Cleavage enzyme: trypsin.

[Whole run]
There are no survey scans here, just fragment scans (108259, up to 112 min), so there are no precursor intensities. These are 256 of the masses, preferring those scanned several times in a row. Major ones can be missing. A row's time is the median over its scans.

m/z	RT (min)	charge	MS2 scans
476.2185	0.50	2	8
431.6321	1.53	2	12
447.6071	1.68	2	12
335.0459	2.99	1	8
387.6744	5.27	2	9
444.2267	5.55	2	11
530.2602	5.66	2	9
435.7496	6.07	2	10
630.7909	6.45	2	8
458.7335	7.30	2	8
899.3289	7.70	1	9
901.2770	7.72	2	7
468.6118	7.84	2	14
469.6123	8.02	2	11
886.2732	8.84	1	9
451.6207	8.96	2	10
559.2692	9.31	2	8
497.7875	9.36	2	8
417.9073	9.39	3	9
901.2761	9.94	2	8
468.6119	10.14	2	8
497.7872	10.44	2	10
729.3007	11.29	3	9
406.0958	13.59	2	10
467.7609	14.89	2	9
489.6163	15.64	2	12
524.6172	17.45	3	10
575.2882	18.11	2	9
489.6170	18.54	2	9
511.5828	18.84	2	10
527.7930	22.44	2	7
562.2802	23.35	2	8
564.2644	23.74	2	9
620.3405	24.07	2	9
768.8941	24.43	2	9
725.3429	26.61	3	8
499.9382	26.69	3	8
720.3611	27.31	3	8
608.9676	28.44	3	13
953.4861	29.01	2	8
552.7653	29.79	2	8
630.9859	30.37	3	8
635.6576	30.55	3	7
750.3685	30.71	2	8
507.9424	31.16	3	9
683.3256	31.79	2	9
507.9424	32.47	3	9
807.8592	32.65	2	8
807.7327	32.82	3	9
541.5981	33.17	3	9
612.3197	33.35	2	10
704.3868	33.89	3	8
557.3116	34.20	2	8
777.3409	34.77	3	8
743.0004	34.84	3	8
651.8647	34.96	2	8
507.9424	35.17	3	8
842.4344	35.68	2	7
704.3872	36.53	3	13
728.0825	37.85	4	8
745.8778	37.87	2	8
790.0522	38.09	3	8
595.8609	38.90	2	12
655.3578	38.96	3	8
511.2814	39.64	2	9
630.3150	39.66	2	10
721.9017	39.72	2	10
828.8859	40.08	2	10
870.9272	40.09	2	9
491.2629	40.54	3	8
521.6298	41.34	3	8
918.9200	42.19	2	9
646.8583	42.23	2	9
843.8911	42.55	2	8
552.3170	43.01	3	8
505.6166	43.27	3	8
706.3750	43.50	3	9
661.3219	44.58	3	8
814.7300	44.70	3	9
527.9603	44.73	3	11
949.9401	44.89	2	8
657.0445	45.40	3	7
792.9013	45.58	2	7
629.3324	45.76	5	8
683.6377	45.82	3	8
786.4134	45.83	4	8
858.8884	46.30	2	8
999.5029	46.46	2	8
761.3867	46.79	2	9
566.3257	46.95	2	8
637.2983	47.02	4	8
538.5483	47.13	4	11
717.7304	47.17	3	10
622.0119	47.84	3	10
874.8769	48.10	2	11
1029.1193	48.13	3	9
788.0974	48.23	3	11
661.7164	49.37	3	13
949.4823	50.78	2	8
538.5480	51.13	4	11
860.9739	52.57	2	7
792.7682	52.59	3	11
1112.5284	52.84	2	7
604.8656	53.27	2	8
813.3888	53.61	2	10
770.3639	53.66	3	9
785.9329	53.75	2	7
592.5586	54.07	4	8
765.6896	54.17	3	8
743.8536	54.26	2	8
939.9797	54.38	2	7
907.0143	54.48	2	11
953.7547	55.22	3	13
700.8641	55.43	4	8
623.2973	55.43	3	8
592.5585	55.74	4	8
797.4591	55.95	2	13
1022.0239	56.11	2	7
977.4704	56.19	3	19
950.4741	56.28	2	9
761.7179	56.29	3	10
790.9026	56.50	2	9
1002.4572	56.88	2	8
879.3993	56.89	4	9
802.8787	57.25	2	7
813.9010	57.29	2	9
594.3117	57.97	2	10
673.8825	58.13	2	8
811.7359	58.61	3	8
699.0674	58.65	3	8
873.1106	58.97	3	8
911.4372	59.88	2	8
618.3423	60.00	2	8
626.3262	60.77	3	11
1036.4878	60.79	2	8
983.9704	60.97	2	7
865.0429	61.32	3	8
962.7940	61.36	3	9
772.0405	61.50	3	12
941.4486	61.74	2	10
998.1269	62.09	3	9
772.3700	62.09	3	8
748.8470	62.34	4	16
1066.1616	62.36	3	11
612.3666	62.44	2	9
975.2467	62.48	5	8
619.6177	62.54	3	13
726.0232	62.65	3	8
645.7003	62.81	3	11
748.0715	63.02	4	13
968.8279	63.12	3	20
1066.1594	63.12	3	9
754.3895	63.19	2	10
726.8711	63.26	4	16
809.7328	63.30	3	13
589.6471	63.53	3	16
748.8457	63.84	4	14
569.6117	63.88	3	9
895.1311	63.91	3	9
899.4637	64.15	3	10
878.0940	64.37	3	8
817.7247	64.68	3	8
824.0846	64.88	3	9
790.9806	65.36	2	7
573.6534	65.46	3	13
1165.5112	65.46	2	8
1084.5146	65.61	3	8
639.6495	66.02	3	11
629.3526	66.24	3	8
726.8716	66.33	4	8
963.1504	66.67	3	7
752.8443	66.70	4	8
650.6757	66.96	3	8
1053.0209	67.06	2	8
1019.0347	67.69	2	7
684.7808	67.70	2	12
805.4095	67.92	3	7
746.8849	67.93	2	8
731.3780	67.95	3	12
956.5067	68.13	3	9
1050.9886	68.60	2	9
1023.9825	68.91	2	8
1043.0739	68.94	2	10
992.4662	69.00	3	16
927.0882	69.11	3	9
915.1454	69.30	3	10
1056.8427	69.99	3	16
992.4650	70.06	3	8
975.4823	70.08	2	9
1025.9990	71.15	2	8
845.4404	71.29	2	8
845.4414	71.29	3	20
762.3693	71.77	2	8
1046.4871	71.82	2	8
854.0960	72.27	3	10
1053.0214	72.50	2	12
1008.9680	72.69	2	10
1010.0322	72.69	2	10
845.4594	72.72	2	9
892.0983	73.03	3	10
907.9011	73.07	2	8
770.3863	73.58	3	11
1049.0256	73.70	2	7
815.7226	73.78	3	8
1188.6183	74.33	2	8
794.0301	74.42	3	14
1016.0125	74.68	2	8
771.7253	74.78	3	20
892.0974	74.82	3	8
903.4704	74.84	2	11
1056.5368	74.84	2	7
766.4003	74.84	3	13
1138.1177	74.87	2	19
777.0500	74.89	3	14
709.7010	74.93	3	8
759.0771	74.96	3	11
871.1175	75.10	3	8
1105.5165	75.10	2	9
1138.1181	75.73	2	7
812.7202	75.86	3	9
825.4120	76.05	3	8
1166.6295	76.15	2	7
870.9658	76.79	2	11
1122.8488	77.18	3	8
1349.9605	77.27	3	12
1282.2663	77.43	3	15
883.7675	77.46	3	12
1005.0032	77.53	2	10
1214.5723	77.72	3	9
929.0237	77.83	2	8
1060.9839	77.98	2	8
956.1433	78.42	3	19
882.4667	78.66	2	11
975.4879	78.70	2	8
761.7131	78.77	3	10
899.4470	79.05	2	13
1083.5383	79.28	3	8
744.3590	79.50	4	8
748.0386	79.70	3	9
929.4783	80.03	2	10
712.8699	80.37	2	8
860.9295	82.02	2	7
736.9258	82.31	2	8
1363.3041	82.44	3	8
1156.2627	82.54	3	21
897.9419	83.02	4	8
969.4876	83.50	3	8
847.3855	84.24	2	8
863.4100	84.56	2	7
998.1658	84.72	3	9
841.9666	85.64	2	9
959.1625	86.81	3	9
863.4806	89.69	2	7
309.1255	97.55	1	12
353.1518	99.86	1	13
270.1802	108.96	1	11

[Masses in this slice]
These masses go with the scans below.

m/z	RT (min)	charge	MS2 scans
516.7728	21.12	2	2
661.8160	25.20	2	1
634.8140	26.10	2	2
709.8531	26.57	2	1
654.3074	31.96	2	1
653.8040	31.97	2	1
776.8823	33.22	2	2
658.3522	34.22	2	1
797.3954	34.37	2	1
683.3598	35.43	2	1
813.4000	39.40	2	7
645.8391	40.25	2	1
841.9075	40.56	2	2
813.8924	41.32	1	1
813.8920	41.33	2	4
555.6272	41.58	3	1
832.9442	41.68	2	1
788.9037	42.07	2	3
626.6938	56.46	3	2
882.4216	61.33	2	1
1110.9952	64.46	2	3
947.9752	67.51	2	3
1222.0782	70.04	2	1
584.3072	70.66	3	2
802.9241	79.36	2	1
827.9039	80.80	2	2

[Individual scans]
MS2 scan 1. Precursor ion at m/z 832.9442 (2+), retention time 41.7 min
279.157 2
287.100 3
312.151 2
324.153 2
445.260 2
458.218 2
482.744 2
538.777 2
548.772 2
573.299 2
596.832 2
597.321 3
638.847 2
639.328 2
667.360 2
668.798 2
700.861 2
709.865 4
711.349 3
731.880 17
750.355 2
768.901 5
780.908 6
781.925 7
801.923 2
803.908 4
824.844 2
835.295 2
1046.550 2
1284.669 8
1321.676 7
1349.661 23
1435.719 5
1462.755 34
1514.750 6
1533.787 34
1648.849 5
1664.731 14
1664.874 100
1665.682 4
Proposed peptide: SAELTGHKPAEVEIAL
Certainty: strong, 90%
Could also be: none in contention
Identified fragments: 445.26 [y4], 1349.66 [b13], 1462.76 [b14], 731.88 [b14²⁺], 1533.79 [b15], 780.91 [y15-NH3²⁺], 1321.68 [a13], 1664.87 [precursor]

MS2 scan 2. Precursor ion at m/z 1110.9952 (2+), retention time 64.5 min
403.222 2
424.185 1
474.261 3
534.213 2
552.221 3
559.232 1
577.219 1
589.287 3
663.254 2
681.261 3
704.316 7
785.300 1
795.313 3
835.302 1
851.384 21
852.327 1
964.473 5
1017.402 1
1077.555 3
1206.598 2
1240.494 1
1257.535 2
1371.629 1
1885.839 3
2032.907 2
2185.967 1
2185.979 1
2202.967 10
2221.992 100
Proposed peptide: STFSEENGYELIFDDAQQK
Certainty: very strong, 99%
Could also be: none in contention
Identified fragments: 403.22 [y3], 474.26 [y4], 589.29 [y5], 704.32 [y6], 851.38 [y7], 964.47 [y8], 1077.56 [y9], 1206.60 [y10], 1885.84 [y16], 2032.91 [y17], 552.22 [b5], 681.26 [b6], 795.31 [b7], 852.33 [b8], 1257.54 [b11], 534.21 [b5-H2O], 663.25 [b6-H2O], 835.30 [b8-NH3], 1240.49 [b11-NH3]

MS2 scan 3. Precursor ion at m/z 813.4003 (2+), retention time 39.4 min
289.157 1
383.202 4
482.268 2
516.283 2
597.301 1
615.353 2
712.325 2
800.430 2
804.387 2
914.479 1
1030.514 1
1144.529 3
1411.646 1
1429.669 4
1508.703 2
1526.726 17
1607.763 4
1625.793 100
Proposed peptide: VPWVDDNGQVQVNR
Certainty: very strong, 99%
Could also be: none in contention
Identified fragments: 289.16 [y2], 516.28 [y4], 615.35 [y5], 800.43 [y7], 914.48 [y8], 1144.53 [y10], 1429.67 [y12], 1526.73 [y13], 383.20 [b3], 482.27 [b4], 597.30 [b5], 712.33 [b6], 1411.65 [y12-H2O], 1508.70 [y13-H2O], 804.39 [precursor-H2O²⁺], 1625.79 [precursor]

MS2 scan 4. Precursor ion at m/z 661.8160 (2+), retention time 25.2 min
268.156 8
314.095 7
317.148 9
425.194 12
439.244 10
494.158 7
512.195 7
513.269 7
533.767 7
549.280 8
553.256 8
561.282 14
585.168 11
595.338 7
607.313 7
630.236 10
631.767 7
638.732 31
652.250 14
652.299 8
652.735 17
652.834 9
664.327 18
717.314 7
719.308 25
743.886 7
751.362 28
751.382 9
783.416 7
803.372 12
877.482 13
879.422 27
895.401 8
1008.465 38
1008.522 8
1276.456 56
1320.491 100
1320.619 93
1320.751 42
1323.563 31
Proposed peptide: EAIEQSGLDMTK at M+1
Certainty: very strong, 99%
Could also be: none in contention
Identified fragments: 607.31 [y5], 664.33 [y6], 751.36 [y7], 879.42 [y8], 1008.47 [y9], 561.28 [y10²⁺], 553.26 [b5-H2O]

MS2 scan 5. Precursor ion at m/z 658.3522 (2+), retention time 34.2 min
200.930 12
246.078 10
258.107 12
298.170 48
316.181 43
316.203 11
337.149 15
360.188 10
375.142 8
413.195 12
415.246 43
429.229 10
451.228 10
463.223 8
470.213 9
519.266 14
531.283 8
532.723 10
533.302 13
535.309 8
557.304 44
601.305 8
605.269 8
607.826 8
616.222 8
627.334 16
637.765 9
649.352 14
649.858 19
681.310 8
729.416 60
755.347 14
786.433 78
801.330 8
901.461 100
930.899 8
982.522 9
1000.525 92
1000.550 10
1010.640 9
Proposed peptide: TTIVDGPISGEVK
Certainty: very strong, 99%
Could also be: none in contention
Identified fragments: 519.27 [y5], 729.42 [y7], 786.43 [y8], 901.46 [y9], 451.23 [y9²⁺], 1000.53 [y10], 557.30 [y11²⁺], 607.83 [y12²⁺], 316.18 [b3], 415.25 [b4], 982.52 [y10-H2O], 298.17 [b3-H2O], 649.35 [precursor-H2O²⁺], 649.86 [precursor-NH3²⁺], 429.23 [TIVD internal]

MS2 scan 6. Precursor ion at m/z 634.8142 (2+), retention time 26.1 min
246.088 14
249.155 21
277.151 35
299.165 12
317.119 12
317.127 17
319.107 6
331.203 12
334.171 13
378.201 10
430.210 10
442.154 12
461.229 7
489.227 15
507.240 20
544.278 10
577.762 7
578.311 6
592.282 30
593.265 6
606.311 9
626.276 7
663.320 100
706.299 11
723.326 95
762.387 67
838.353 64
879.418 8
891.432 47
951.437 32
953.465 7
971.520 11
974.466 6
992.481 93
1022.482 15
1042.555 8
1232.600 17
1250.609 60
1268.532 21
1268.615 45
Proposed peptide: YLTEVAC(cam)TGVR
Certainty: very strong, 99%
Could also be: none in contention
Identified fragments: 331.20 [y3], 592.28 [y5], 663.32 [y6], 762.39 [y7], 891.43 [y8], 992.48 [y9], 277.15 [b2], 378.20 [b3], 507.24 [b4], 606.31 [b5], 974.47 [y9-H2O], 544.28 [y10-H2O²⁺], 489.23 [b4-H2O], 249.16 [a2], 578.31 [a5], 1268.62 [precursor], 319.11 [C(cam)TG internal]

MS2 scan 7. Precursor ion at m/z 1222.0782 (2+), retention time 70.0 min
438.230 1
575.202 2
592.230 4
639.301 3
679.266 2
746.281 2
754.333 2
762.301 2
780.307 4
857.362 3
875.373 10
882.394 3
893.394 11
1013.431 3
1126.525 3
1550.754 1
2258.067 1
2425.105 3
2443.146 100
Proposed peptide: ANAGDYSTLPDIVLMQDNSYQK
Certainty: very strong, 99%
Could also be: none in contention
Identified fragments: 438.23 [y3], 639.30 [y5], 754.33 [y6], 882.39 [y7], 1013.43 [y8], 1126.53 [y9], 1550.75 [y13], 2258.07 [y20], 592.23 [b6], 679.27 [b7], 780.31 [b8], 893.39 [b9], 575.20 [b6-NH3], 762.30 [b8-H2O], 875.37 [b9-H2O], 2443.15 [precursor]

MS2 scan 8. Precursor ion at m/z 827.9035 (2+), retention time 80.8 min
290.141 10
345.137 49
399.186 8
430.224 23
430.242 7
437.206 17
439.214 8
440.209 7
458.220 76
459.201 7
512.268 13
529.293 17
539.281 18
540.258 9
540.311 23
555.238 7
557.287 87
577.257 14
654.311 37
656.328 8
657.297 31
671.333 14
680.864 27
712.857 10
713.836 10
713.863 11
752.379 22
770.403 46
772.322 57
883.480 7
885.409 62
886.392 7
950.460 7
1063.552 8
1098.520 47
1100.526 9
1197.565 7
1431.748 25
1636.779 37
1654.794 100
Proposed peptide: TENLVNVLDGYFDR
Certainty: very strong, 99%
Could also be: none in contention
Identified fragments: 290.14 [y2], 437.21 [y3], 657.30 [y5], 772.32 [y6], 885.41 [y7], 1098.52 [y9], 1197.57 [y10], 712.86 [y12²⁺], 345.14 [b3], 458.22 [b4], 557.29 [b5], 671.33 [b6], 770.40 [b7], 883.48 [b8], 440.21 [b4-H2O], 539.28 [b5-H2O], 540.26 [b5-NH3], 654.31 [b6-NH3], 752.38 [b7-H2O], 430.22 [a4], 529.29 [a5], 1654.79 [precursor]

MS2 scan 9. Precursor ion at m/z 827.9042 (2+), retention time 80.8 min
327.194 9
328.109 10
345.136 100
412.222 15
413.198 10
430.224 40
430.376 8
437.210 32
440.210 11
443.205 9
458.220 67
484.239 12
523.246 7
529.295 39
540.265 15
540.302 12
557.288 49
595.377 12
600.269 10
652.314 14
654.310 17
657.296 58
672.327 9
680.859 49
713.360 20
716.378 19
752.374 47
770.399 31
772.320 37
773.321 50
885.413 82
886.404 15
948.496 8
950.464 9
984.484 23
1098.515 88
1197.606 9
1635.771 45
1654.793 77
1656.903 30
Same precursor as scan 8 and at about the same time. The peaks in common include that scan's b4, b5, b7, y3, y5, y6, y7 and y9.
Proposed peptide: TENLVNVLDGYFDR
Certainty: very strong, 99%
Could also be: none in contention
Identified fragments: 437.21 [y3], 600.27 [y4], 657.30 [y5], 772.32 [y6], 885.41 [y7], 443.21 [y7²⁺], 984.48 [y8], 1098.52 [y9], 345.14 [b3], 458.22 [b4], 557.29 [b5], 770.40 [b7], 328.11 [b3-NH3], 440.21 [b4-H2O], 540.27 [b5-NH3], 654.31 [b6-NH3], 752.37 [b7-H2O], 430.22 [a4], 529.30 [a5], 1654.79 [precursor]

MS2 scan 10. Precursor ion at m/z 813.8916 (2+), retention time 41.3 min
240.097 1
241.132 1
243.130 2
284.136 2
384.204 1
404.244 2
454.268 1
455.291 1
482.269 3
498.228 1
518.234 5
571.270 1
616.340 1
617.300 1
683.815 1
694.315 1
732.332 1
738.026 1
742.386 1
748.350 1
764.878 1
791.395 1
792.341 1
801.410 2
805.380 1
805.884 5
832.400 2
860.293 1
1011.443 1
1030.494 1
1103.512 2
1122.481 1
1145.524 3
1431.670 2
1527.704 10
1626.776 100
Proposed peptide: VPWVDDNGQVQ(deam)VNR
Certainty: weak, 45%
Could also be: VPWVDDNGQVQVN(deam)R, very weak, 35%
Localization is not certain.
Identified fragments under the best match: 616.34 [y5], 801.41 [y7], 1030.49 [y9], 1145.52 [y10], 1527.70 [y13], 482.27 [b4], 1011.44 [b9], 694.32 [b6-H2O], 805.38 [precursor-NH3²⁺], 1626.78 [precursor]

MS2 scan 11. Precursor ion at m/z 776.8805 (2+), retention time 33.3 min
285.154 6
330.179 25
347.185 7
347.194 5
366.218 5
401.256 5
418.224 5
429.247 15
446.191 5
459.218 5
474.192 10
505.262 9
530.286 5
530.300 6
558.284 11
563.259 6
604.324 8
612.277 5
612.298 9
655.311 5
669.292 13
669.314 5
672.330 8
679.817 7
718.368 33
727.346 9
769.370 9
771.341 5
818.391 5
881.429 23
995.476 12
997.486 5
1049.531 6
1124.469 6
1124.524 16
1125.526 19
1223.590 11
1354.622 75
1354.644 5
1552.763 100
Proposed peptide: VVMVENYNVSAAEK
Certainty: very strong, 99%
Could also be: none in contention
Identified fragments: 347.19 [y3], 418.22 [y4], 505.26 [y5], 604.32 [y6], 718.37 [y7], 881.43 [y8], 995.48 [y9], 1124.52 [y10], 1223.59 [y11], 612.30 [y11²⁺], 1354.62 [y12], 727.35 [y13²⁺], 330.18 [b3], 429.25 [b4], 558.28 [b5], 672.33 [b6], 669.31 [y12-NH3²⁺], 655.31 [b6-NH3], 818.39 [b7-NH3], 401.26 [a4], 530.30 [a5], 1552.76 [precursor], 1125.53 [y10 13C]

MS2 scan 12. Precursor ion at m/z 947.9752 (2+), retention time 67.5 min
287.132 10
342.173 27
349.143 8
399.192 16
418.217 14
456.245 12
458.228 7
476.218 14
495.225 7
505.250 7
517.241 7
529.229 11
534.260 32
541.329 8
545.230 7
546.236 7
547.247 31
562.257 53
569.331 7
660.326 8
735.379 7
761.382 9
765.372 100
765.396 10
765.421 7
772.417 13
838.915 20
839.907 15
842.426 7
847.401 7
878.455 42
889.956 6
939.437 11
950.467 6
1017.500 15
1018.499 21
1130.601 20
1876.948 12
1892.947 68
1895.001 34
Proposed peptide: NVQGYPSTAVLPYSQALS
Certainty: strong, 90%
Could also be: none in contention
Identified fragments: 505.25 [y5], 765.37 [y7], 878.46 [y8], 342.17 [b3], 399.19 [b4], 562.26 [b5], 847.40 [b8], 1017.50 [b10], 1130.60 [b11], 545.23 [b5-NH3], 534.26 [a5], 287.13 [SQA internal], 456.25 [PSTAV internal], 547.25 [PYSQA internal], 660.33 [PYSQAL internal]

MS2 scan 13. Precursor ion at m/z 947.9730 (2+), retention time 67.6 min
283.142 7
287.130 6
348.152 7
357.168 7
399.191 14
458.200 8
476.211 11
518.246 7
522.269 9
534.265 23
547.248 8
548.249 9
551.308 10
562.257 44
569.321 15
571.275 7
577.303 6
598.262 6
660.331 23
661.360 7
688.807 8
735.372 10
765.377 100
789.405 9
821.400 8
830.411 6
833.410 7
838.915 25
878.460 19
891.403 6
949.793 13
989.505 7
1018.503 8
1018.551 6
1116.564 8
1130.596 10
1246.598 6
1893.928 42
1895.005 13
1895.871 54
Same precursor as scan 12 and at about the same time. Shared peaks include that scan's b4, b5, b11, y7 and y8.
Proposed peptide: NVQGYPSTAVLPYSQALS
Certainty: weak, 60%
Could also be: none in contention
Identified fragments: 765.38 [y7], 878.46 [y8], 399.19 [b4], 562.26 [b5], 1130.60 [b11], 534.27 [a5], 348.15 [YPS internal], 476.21 [PYSQ internal], 547.25 [PYSQA internal], 660.33 [PYSQAL internal]

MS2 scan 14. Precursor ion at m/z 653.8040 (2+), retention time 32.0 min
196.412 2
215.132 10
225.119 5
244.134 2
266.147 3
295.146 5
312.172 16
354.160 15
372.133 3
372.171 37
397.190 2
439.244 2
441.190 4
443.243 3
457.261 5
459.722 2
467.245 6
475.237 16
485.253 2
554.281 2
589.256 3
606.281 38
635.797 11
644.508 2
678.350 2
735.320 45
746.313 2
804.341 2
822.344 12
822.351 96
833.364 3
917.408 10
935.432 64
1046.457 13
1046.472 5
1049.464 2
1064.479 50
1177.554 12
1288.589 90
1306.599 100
Proposed peptide: ELELSEMYHR
Certainty: very strong, 99%
Could also be: none in contention
Identified fragments: 312.17 [y2], 475.24 [y3], 606.28 [y4], 735.32 [y5], 822.35 [y6], 935.43 [y7], 1064.48 [y8], 1177.55 [y9], 372.17 [b3], 485.25 [b4], 295.15 [y2-NH3], 589.26 [y4-NH3], 804.34 [y6-H2O], 917.41 [y7-H2O], 1046.47 [y8-H2O], 225.12 [b2-H2O], 354.16 [b3-H2O], 467.25 [b4-H2O], 554.28 [b5-H2O], 457.26 [a4], 1306.60 [precursor], 443.24 [LELS internal]

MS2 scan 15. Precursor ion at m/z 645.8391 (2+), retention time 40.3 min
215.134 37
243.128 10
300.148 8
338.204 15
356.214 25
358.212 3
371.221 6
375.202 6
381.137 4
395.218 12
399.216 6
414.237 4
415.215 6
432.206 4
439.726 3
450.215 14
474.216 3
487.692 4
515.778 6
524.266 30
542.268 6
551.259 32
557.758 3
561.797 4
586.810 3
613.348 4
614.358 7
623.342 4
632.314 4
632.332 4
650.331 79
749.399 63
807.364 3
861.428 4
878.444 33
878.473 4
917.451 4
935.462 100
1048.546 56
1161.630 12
Proposed peptide: ELLGEVVTDSTK
Certainty: very strong, 99%
Could also be: none in contention
Identified fragments: 450.22 [y4], 551.26 [y5], 650.33 [y6], 749.40 [y7], 375.20 [y7²⁺], 878.44 [y8], 439.73 [y8²⁺], 935.46 [y9], 1048.55 [y10], 1161.63 [y11], 243.13 [b2], 356.21 [b3], 432.21 [y4-H2O], 632.33 [y6-H2O], 861.43 [y8-NH3], 917.45 [y9-H2O], 515.78 [y10-H2O²⁺], 338.20 [b3-H2O], 395.22 [b4-H2O], 524.27 [b5-H2O], 623.34 [b6-H2O], 215.13 [a2], 415.22 [VVTD internal]

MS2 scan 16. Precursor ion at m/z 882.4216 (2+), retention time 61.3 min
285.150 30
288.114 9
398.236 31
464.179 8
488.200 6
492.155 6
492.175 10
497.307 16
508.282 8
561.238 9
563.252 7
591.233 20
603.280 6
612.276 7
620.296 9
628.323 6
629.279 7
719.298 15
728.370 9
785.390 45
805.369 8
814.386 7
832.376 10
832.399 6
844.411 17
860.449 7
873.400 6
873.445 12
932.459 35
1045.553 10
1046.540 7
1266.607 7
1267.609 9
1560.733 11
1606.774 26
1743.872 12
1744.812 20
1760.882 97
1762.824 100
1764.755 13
Proposed peptide: TTEC(cam)VQLFGGYGYIR
Certainty: very strong, 99%
Could also be: none in contention
Identified fragments: 508.28 [y4], 728.37 [y6], 785.39 [y7], 932.46 [y8], 1045.55 [y9], 492.18 [b4], 591.23 [b5], 719.30 [b6], 832.38 [b7], 628.32 [y11-NH3²⁺], 814.39 [b7-H2O], 464.18 [a4], 873.40 [precursor-H2O²⁺]

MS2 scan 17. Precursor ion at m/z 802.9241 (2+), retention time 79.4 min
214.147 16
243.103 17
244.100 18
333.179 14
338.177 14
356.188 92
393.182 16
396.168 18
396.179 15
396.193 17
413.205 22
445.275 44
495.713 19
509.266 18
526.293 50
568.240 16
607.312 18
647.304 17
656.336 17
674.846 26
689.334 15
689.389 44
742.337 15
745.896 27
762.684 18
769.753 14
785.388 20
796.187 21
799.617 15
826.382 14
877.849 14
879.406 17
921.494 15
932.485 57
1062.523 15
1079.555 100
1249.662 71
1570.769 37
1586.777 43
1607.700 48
Proposed peptide: NQLGLFENPFAGIGK
Certainty: strong, 90%
Could also be: none in contention
Identified fragments: 445.28 [y5], 689.39 [y7], 932.49 [y9], 1079.56 [y10], 1249.66 [y12], 745.90 [y14²⁺], 243.10 [b2], 356.19 [b3], 413.21 [b4], 526.29 [b5], 1062.52 [y10-NH3], 338.18 [b3-H2O], 396.19 [b4-NH3], 509.27 [b5-NH3], 656.34 [b6-NH3], 785.39 [b7-NH3]

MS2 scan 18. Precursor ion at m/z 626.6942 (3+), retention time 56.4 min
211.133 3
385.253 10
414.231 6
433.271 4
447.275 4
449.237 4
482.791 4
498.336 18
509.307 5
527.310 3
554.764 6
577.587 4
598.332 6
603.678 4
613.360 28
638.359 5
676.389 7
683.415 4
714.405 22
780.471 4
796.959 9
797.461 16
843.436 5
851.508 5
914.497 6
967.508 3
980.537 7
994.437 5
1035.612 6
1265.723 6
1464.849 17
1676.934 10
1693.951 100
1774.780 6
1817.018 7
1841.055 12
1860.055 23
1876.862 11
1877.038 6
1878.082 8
Proposed peptide: AITQIRPLAAETDIIPR
Certainty: very strong, 99%
Could also be: none in contention
Identified fragments: 385.25 [y3], 498.34 [y4], 613.36 [y5], 714.41 [y6], 843.44 [y7], 914.50 [y8], 598.33 [y11²⁺], 676.39 [y12²⁺], 1464.85 [y13], 796.96 [y14²⁺], 1693.95 [y15], 414.23 [b4], 527.31 [b5], 683.42 [b6], 780.47 [b7], 447.28 [b8²⁺], 482.79 [b9²⁺], 1035.61 [b10], 1265.72 [b12], 449.24 [y8-NH3²⁺], 967.51 [y9-H2O], 1676.93 [y15-NH3], 509.31 [b5-H2O], 797.46 [y14²⁺ 13C]

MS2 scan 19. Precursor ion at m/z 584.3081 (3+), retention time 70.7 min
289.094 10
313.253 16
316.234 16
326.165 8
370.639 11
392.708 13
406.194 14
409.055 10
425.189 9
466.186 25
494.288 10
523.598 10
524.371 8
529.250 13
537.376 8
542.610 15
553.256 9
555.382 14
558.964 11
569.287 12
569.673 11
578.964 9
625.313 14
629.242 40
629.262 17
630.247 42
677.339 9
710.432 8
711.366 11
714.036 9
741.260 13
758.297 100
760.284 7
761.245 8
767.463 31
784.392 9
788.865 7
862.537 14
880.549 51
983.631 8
Proposed peptide: KIVLTPDLLEYMC(cam)R
Certainty: strong, 90%
Could also be: none in contention
Identified fragments: 466.19 [y3], 629.26 [y4], 758.30 [y5], 555.38 [b5], 767.46 [b7], 880.55 [b8], 741.26 [y5-NH3], 370.64 [y5-H2O²⁺], 537.38 [b5-H2O], 862.54 [b8-H2O], 406.19 [LEY internal]

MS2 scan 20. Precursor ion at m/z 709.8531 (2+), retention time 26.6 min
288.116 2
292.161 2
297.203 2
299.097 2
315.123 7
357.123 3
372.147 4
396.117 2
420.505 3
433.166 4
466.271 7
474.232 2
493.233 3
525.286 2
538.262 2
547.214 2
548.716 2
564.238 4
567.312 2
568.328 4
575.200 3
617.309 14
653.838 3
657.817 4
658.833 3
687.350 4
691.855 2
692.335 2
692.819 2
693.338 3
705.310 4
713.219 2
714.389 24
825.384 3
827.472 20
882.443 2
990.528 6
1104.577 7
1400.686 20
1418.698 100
Proposed peptide: NAEGGYLFTYKR
Certainty: very strong, 99%
Could also be: none in contention
Identified fragments: 466.27 [y3], 567.31 [y4], 714.39 [y5], 827.47 [y6], 990.53 [y7], 1104.58 [y9], 617.31 [y10²⁺], 315.12 [b3], 372.15 [b4], 705.31 [b7], 575.20 [b6-NH3], 1418.70 [precursor]

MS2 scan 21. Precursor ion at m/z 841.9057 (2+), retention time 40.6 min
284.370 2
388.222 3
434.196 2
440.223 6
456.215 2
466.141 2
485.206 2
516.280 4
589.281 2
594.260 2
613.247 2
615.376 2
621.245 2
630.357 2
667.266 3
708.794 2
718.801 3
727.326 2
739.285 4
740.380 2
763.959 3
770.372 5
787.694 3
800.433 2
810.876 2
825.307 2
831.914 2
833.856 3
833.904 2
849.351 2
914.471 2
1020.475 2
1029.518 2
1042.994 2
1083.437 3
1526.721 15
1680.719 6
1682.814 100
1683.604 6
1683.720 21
Proposed peptide: (cam)-VPWVDDNGQVQVNR
Certainty: weak, 40%
Could also be: none in contention
Identified fragments: 388.22 [y3], 516.28 [y4], 800.43 [y7], 914.47 [y8], 1029.52 [y9], 1526.72 [y13], 440.22 [b3], 1682.81 [precursor]

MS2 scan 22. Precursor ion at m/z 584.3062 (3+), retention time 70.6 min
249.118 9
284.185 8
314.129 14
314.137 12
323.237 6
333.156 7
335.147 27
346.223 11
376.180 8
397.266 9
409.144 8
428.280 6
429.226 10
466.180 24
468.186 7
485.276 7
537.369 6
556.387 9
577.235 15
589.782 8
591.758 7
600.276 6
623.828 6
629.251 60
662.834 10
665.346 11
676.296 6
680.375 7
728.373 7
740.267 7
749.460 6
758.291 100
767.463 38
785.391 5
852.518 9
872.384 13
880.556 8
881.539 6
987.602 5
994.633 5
Same precursor as scan 19 and at about the same time. Recurring here: scan 19's b7, b8, y4 and y5.
Proposed peptide: KIVLTPDLLEYMC(cam)R
Certainty: strong, 90%
Could also be: none in contention
Identified fragments: 335.15 [y2], 629.25 [y4], 758.29 [y5], 767.46 [b7], 880.56 [b8], 537.37 [b5-H2O], 749.46 [b7-H2O]

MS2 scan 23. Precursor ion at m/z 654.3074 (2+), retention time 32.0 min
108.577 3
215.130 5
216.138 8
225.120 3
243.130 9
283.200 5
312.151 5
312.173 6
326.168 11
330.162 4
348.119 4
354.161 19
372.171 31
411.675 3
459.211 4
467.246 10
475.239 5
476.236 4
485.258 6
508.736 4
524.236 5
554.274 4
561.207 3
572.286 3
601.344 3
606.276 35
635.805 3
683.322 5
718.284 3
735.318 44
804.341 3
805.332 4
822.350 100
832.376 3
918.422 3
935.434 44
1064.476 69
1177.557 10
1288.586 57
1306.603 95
Proposed peptide: ELELSEMYHR at M+1
Certainty: very strong, 99%
Could also be: none in contention
Identified fragments: 312.17 [y2], 475.24 [y3], 606.28 [y4], 735.32 [y5], 822.35 [y6], 411.68 [y6²⁺], 935.43 [y7], 1064.48 [y8], 1177.56 [y9], 243.13 [b2], 372.17 [b3], 485.26 [b4], 572.29 [b5], 832.38 [b7], 718.28 [y5-NH3], 804.34 [y6-H2O], 805.33 [y6-NH3], 918.42 [y7-NH3], 459.21 [y7-H2O²⁺], 524.24 [y8-NH3²⁺], 225.12 [b2-H2O], 354.16 [b3-H2O], 467.25 [b4-H2O], 554.27 [b5-H2O], 683.32 [b6-H2O], 1306.60 [precursor], 312.15 [ELS-H2O internal], 330.16 [ELS internal], 348.12 [SEM internal], 561.21 [EMYH internal]

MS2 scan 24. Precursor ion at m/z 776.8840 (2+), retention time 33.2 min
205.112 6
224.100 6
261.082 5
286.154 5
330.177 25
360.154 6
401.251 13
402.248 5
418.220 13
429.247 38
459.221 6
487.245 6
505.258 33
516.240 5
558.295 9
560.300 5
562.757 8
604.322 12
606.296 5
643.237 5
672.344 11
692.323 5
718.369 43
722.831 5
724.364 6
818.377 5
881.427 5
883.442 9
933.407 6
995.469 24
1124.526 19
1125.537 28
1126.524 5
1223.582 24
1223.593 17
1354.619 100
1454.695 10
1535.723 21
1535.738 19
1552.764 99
Same precursor as scan 11 and at about the same time. The peaks in common include that scan's y5, y6, y7, y8, y9, y10, y11 and y12.
Proposed peptide: VVMVENYNVSAAEK
Certainty: very strong, 99%
Could also be: none in contention
Identified fragments: 418.22 [y4], 505.26 [y5], 604.32 [y6], 718.37 [y7], 881.43 [y8], 995.47 [y9], 1124.53 [y10], 562.76 [y10²⁺], 1223.59 [y11], 1354.62 [y12], 330.18 [b3], 429.25 [b4], 558.30 [b5], 672.34 [b6], 487.25 [y5-H2O], 818.38 [b7-NH3], 1552.76 [precursor], 360.15 [MVE internal], 459.22 [VMVE internal]

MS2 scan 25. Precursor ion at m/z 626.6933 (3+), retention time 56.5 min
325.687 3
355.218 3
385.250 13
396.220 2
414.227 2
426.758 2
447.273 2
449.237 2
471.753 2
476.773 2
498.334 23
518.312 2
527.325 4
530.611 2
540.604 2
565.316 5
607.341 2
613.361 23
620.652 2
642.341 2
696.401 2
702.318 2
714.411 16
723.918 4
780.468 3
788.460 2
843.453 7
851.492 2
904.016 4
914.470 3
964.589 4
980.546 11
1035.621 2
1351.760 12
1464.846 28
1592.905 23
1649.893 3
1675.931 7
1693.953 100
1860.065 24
The same precursor as scan 18 and at about the same time. The peaks in common include scan 18's b10, y3, y4, y5, y6, y7, y13 and y15.
Proposed peptide: AITQIRPLAAETDIIPR
Certainty: very strong, 98%
Could also be: none in contention
Identified fragments: 385.25 [y3], 498.33 [y4], 613.36 [y5], 714.41 [y6], 843.45 [y7], 1351.76 [y12], 1464.85 [y13], 1592.91 [y14], 1693.95 [y15], 904.02 [y16²⁺], 414.23 [b4], 780.47 [b7], 447.27 [b8²⁺], 964.59 [b9], 1035.62 [b10], 518.31 [b10²⁺], 696.40 [y6-H2O], 449.24 [y8-NH3²⁺], 723.92 [y13-H2O²⁺], 1675.93 [y15-H2O], 396.22 [b4-H2O]

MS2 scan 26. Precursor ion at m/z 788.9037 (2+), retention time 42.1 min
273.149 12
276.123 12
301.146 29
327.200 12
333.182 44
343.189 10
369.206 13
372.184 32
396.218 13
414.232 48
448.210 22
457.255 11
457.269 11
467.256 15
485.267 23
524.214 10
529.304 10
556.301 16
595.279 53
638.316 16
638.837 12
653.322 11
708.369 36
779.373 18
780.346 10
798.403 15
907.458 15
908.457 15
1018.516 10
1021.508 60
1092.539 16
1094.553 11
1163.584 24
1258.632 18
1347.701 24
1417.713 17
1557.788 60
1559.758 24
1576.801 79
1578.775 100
Proposed peptide: ASAALAANQALFDGTR
Certainty: very strong, 99%
Could also be: none in contention
Identified fragments: 333.18 [y3], 448.21 [y4], 595.28 [y5], 708.37 [y6], 907.46 [y8], 1021.51 [y9], 1092.54 [y10], 1163.58 [y11], 638.84 [y12²⁺], 1347.70 [y13], 301.15 [b4], 414.23 [b5], 485.27 [b6], 556.30 [b7], 798.40 [b9], 1258.63 [y12-H2O], 396.22 [b5-H2O], 467.26 [b6-H2O], 653.32 [b8-NH3], 1576.80 [precursor], 327.20 [AALA internal], 908.46 [y8 13C]

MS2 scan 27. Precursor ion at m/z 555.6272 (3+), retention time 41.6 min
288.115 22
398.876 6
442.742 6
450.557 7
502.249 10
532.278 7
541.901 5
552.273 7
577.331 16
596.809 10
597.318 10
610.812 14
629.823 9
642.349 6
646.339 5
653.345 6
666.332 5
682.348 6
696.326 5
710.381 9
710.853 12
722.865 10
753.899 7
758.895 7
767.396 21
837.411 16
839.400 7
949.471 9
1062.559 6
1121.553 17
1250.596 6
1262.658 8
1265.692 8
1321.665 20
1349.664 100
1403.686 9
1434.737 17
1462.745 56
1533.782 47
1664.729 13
The same neutral mass as scan 1, at another charge and at about the same time. Shared peaks include that scan's b13, b14 and b15.
Proposed peptide: SAELTGHKPAEVEIAL
Certainty: very strong, 99%
Could also be: none in contention
Identified fragments: 288.12 [b3], 502.25 [b5], 696.33 [b7], 1121.55 [b11], 610.81 [b12²⁺], 1349.66 [b13], 1462.75 [b14], 1533.78 [b15], 767.40 [b15²⁺], 552.27 [b11-H2O²⁺], 666.33 [b13-H2O²⁺], 722.87 [b14-H2O²⁺], 1321.67 [a13]

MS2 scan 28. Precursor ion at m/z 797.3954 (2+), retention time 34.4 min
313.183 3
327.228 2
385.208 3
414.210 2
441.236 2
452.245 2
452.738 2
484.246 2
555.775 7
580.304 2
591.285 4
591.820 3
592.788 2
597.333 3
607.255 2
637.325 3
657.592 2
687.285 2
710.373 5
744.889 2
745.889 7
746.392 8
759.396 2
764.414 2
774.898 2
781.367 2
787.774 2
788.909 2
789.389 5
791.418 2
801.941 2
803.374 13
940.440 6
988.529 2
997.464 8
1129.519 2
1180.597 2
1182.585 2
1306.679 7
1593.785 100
Proposed peptide: NGGAIALGHPVGASGC(cam)R
Certainty: strong, 90%
Could also be: none in contention
Identified fragments: 607.26 [y6], 803.37 [y8], 940.44 [y9], 997.46 [y10], 555.78 [y11²⁺], 591.29 [y12²⁺], 484.25 [b6], 597.33 [b7], 791.42 [b9], 580.30 [b7-NH3], 637.33 [b8-NH3], 1593.79 [precursor], 313.18 [GAIA internal]

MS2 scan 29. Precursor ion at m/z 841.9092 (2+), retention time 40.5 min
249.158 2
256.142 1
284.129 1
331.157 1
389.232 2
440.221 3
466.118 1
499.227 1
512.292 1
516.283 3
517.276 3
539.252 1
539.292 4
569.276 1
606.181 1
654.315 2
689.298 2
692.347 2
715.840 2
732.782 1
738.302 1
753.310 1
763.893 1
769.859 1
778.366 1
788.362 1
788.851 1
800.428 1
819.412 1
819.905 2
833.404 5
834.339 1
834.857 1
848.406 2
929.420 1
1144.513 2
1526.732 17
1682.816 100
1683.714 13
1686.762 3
Proposed peptide: (cam)-VPWVDDNGQVQVNR
Certainty: weak, 40%
Could also be: none in contention
Identified fragments: 516.28 [y4], 800.43 [y7], 1144.51 [y10], 1526.73 [y13], 440.22 [b3], 539.29 [b4], 654.32 [b5], 833.40 [precursor-NH3²⁺], 1682.82 [precursor]

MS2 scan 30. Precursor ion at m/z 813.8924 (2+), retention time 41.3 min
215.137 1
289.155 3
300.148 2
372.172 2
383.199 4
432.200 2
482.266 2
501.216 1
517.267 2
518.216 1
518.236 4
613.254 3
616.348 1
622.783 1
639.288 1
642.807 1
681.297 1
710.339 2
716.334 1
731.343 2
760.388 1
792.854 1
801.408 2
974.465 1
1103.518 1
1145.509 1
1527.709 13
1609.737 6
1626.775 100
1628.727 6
Relative to scan 3, the neutral mass is about 0.98 Da heavier. Shared peaks include scan 3's b3, b4 and y2. Shifted by that mass: scan 3's y4 to 517.27, y5 to 616.35, y7 to 801.41, y10 to 1145.51, y13 to 1527.71.
Proposed peptide: VPWVDDNGQVQ(deam)VNR
Certainty: moderate, 80%
Could also be: VPWVDDNGQVQVN(deam)R, very weak, 5%
Localization is not certain.
Identified fragments under the best match: 289.16 [y2], 517.27 [y4], 616.35 [y5], 801.41 [y7], 1145.51 [y10], 622.78 [y11²⁺], 1527.71 [y13], 383.20 [b3], 482.27 [b4], 1626.78 [precursor]

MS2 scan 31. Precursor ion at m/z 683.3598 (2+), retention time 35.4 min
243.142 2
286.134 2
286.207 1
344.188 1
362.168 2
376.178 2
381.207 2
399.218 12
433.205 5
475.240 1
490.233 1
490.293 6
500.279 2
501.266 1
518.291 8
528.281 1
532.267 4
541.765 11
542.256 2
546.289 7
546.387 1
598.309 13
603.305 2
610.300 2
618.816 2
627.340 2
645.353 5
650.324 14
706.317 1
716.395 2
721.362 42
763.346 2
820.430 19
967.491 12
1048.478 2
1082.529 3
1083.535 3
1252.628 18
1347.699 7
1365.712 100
Proposed peptide: LGLDFVAC(cam)TNKK
Certainty: very strong, 99%
Could also be: none in contention
Identified fragments: 490.29 [y4], 650.32 [y5], 721.36 [y6], 820.43 [y7], 967.49 [y8], 1082.53 [y9], 541.77 [y9²⁺], 598.31 [y10²⁺], 1252.63 [y11], 399.22 [b4], 546.29 [b5], 645.35 [b6], 716.40 [b7], 610.30 [b11²⁺], 475.24 [y8-H2O²⁺], 381.21 [b4-H2O], 528.28 [b5-H2O], 627.34 [b6-H2O], 518.29 [a5], 1365.71 [precursor], 243.14 [NK internal], 344.19 [TNK internal], 362.17 [DFV internal], 433.21 [GLDF internal], 1083.54 [y9 13C]

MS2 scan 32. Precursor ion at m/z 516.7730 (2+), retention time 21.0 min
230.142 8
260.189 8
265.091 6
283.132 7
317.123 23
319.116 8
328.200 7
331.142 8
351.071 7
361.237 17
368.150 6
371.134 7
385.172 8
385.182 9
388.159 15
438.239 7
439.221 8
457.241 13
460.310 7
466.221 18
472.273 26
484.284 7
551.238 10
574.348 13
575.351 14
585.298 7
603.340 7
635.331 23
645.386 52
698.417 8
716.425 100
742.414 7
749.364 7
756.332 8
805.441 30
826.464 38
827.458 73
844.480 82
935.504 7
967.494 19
Proposed peptide: GMQAANVTKL
Certainty: very strong, 99%
Could also be: none in contention
Identified fragments: 260.19 [y2], 361.24 [y3], 460.31 [y4], 574.35 [y5], 645.39 [y6], 716.43 [y7], 844.48 [y8], 317.12 [b3], 388.16 [b4], 698.42 [y7-H2O], 826.46 [y8-H2O], 827.46 [y8-NH3], 371.13 [b4-NH3], 756.33 [b8-NH3], 331.14 [MQA internal], 385.18 [QAAN internal]

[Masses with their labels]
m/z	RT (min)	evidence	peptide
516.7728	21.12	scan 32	GMQAANVTKL
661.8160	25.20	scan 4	EAIEQSGLDMTK at M+1
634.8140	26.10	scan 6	YLTEVAC(cam)TGVR
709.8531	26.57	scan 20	NAEGGYLFTYKR
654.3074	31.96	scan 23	ELELSEMYHR at M+1
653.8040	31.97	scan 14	ELELSEMYHR
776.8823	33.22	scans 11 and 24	VVMVENYNVSAAEK
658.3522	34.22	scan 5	TTIVDGPISGEVK
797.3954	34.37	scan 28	NGGAIALGHPVGASGC(cam)R
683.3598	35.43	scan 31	LGLDFVAC(cam)TNKK
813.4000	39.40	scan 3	VPWVDDNGQVQVNR
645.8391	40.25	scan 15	ELLGEVVTDSTK
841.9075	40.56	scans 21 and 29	(cam)-VPWVDDNGQVQVNR (only a guess)
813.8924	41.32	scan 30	VPWVDDNGQVQ(deam)VNR (site uncertain)
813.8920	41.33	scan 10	VPWVDDNGQVQ(deam)VNR (site uncertain)
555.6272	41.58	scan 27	SAELTGHKPAEVEIAL
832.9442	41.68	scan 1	SAELTGHKPAEVEIAL
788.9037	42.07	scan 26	ASAALAANQALFDGTR
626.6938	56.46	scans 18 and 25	AITQIRPLAAETDIIPR
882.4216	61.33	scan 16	TTEC(cam)VQLFGGYGYIR
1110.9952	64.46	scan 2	STFSEENGYELIFDDAQQK
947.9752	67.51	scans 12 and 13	NVQGYPSTAVLPYSQALS
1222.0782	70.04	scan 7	ANAGDYSTLPDIVLMQDNSYQK
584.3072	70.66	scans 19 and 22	KIVLTPDLLEYMC(cam)R
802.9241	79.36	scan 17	NQLGLFENPFAGIGK
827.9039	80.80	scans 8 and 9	TENLVNVLDGYFDR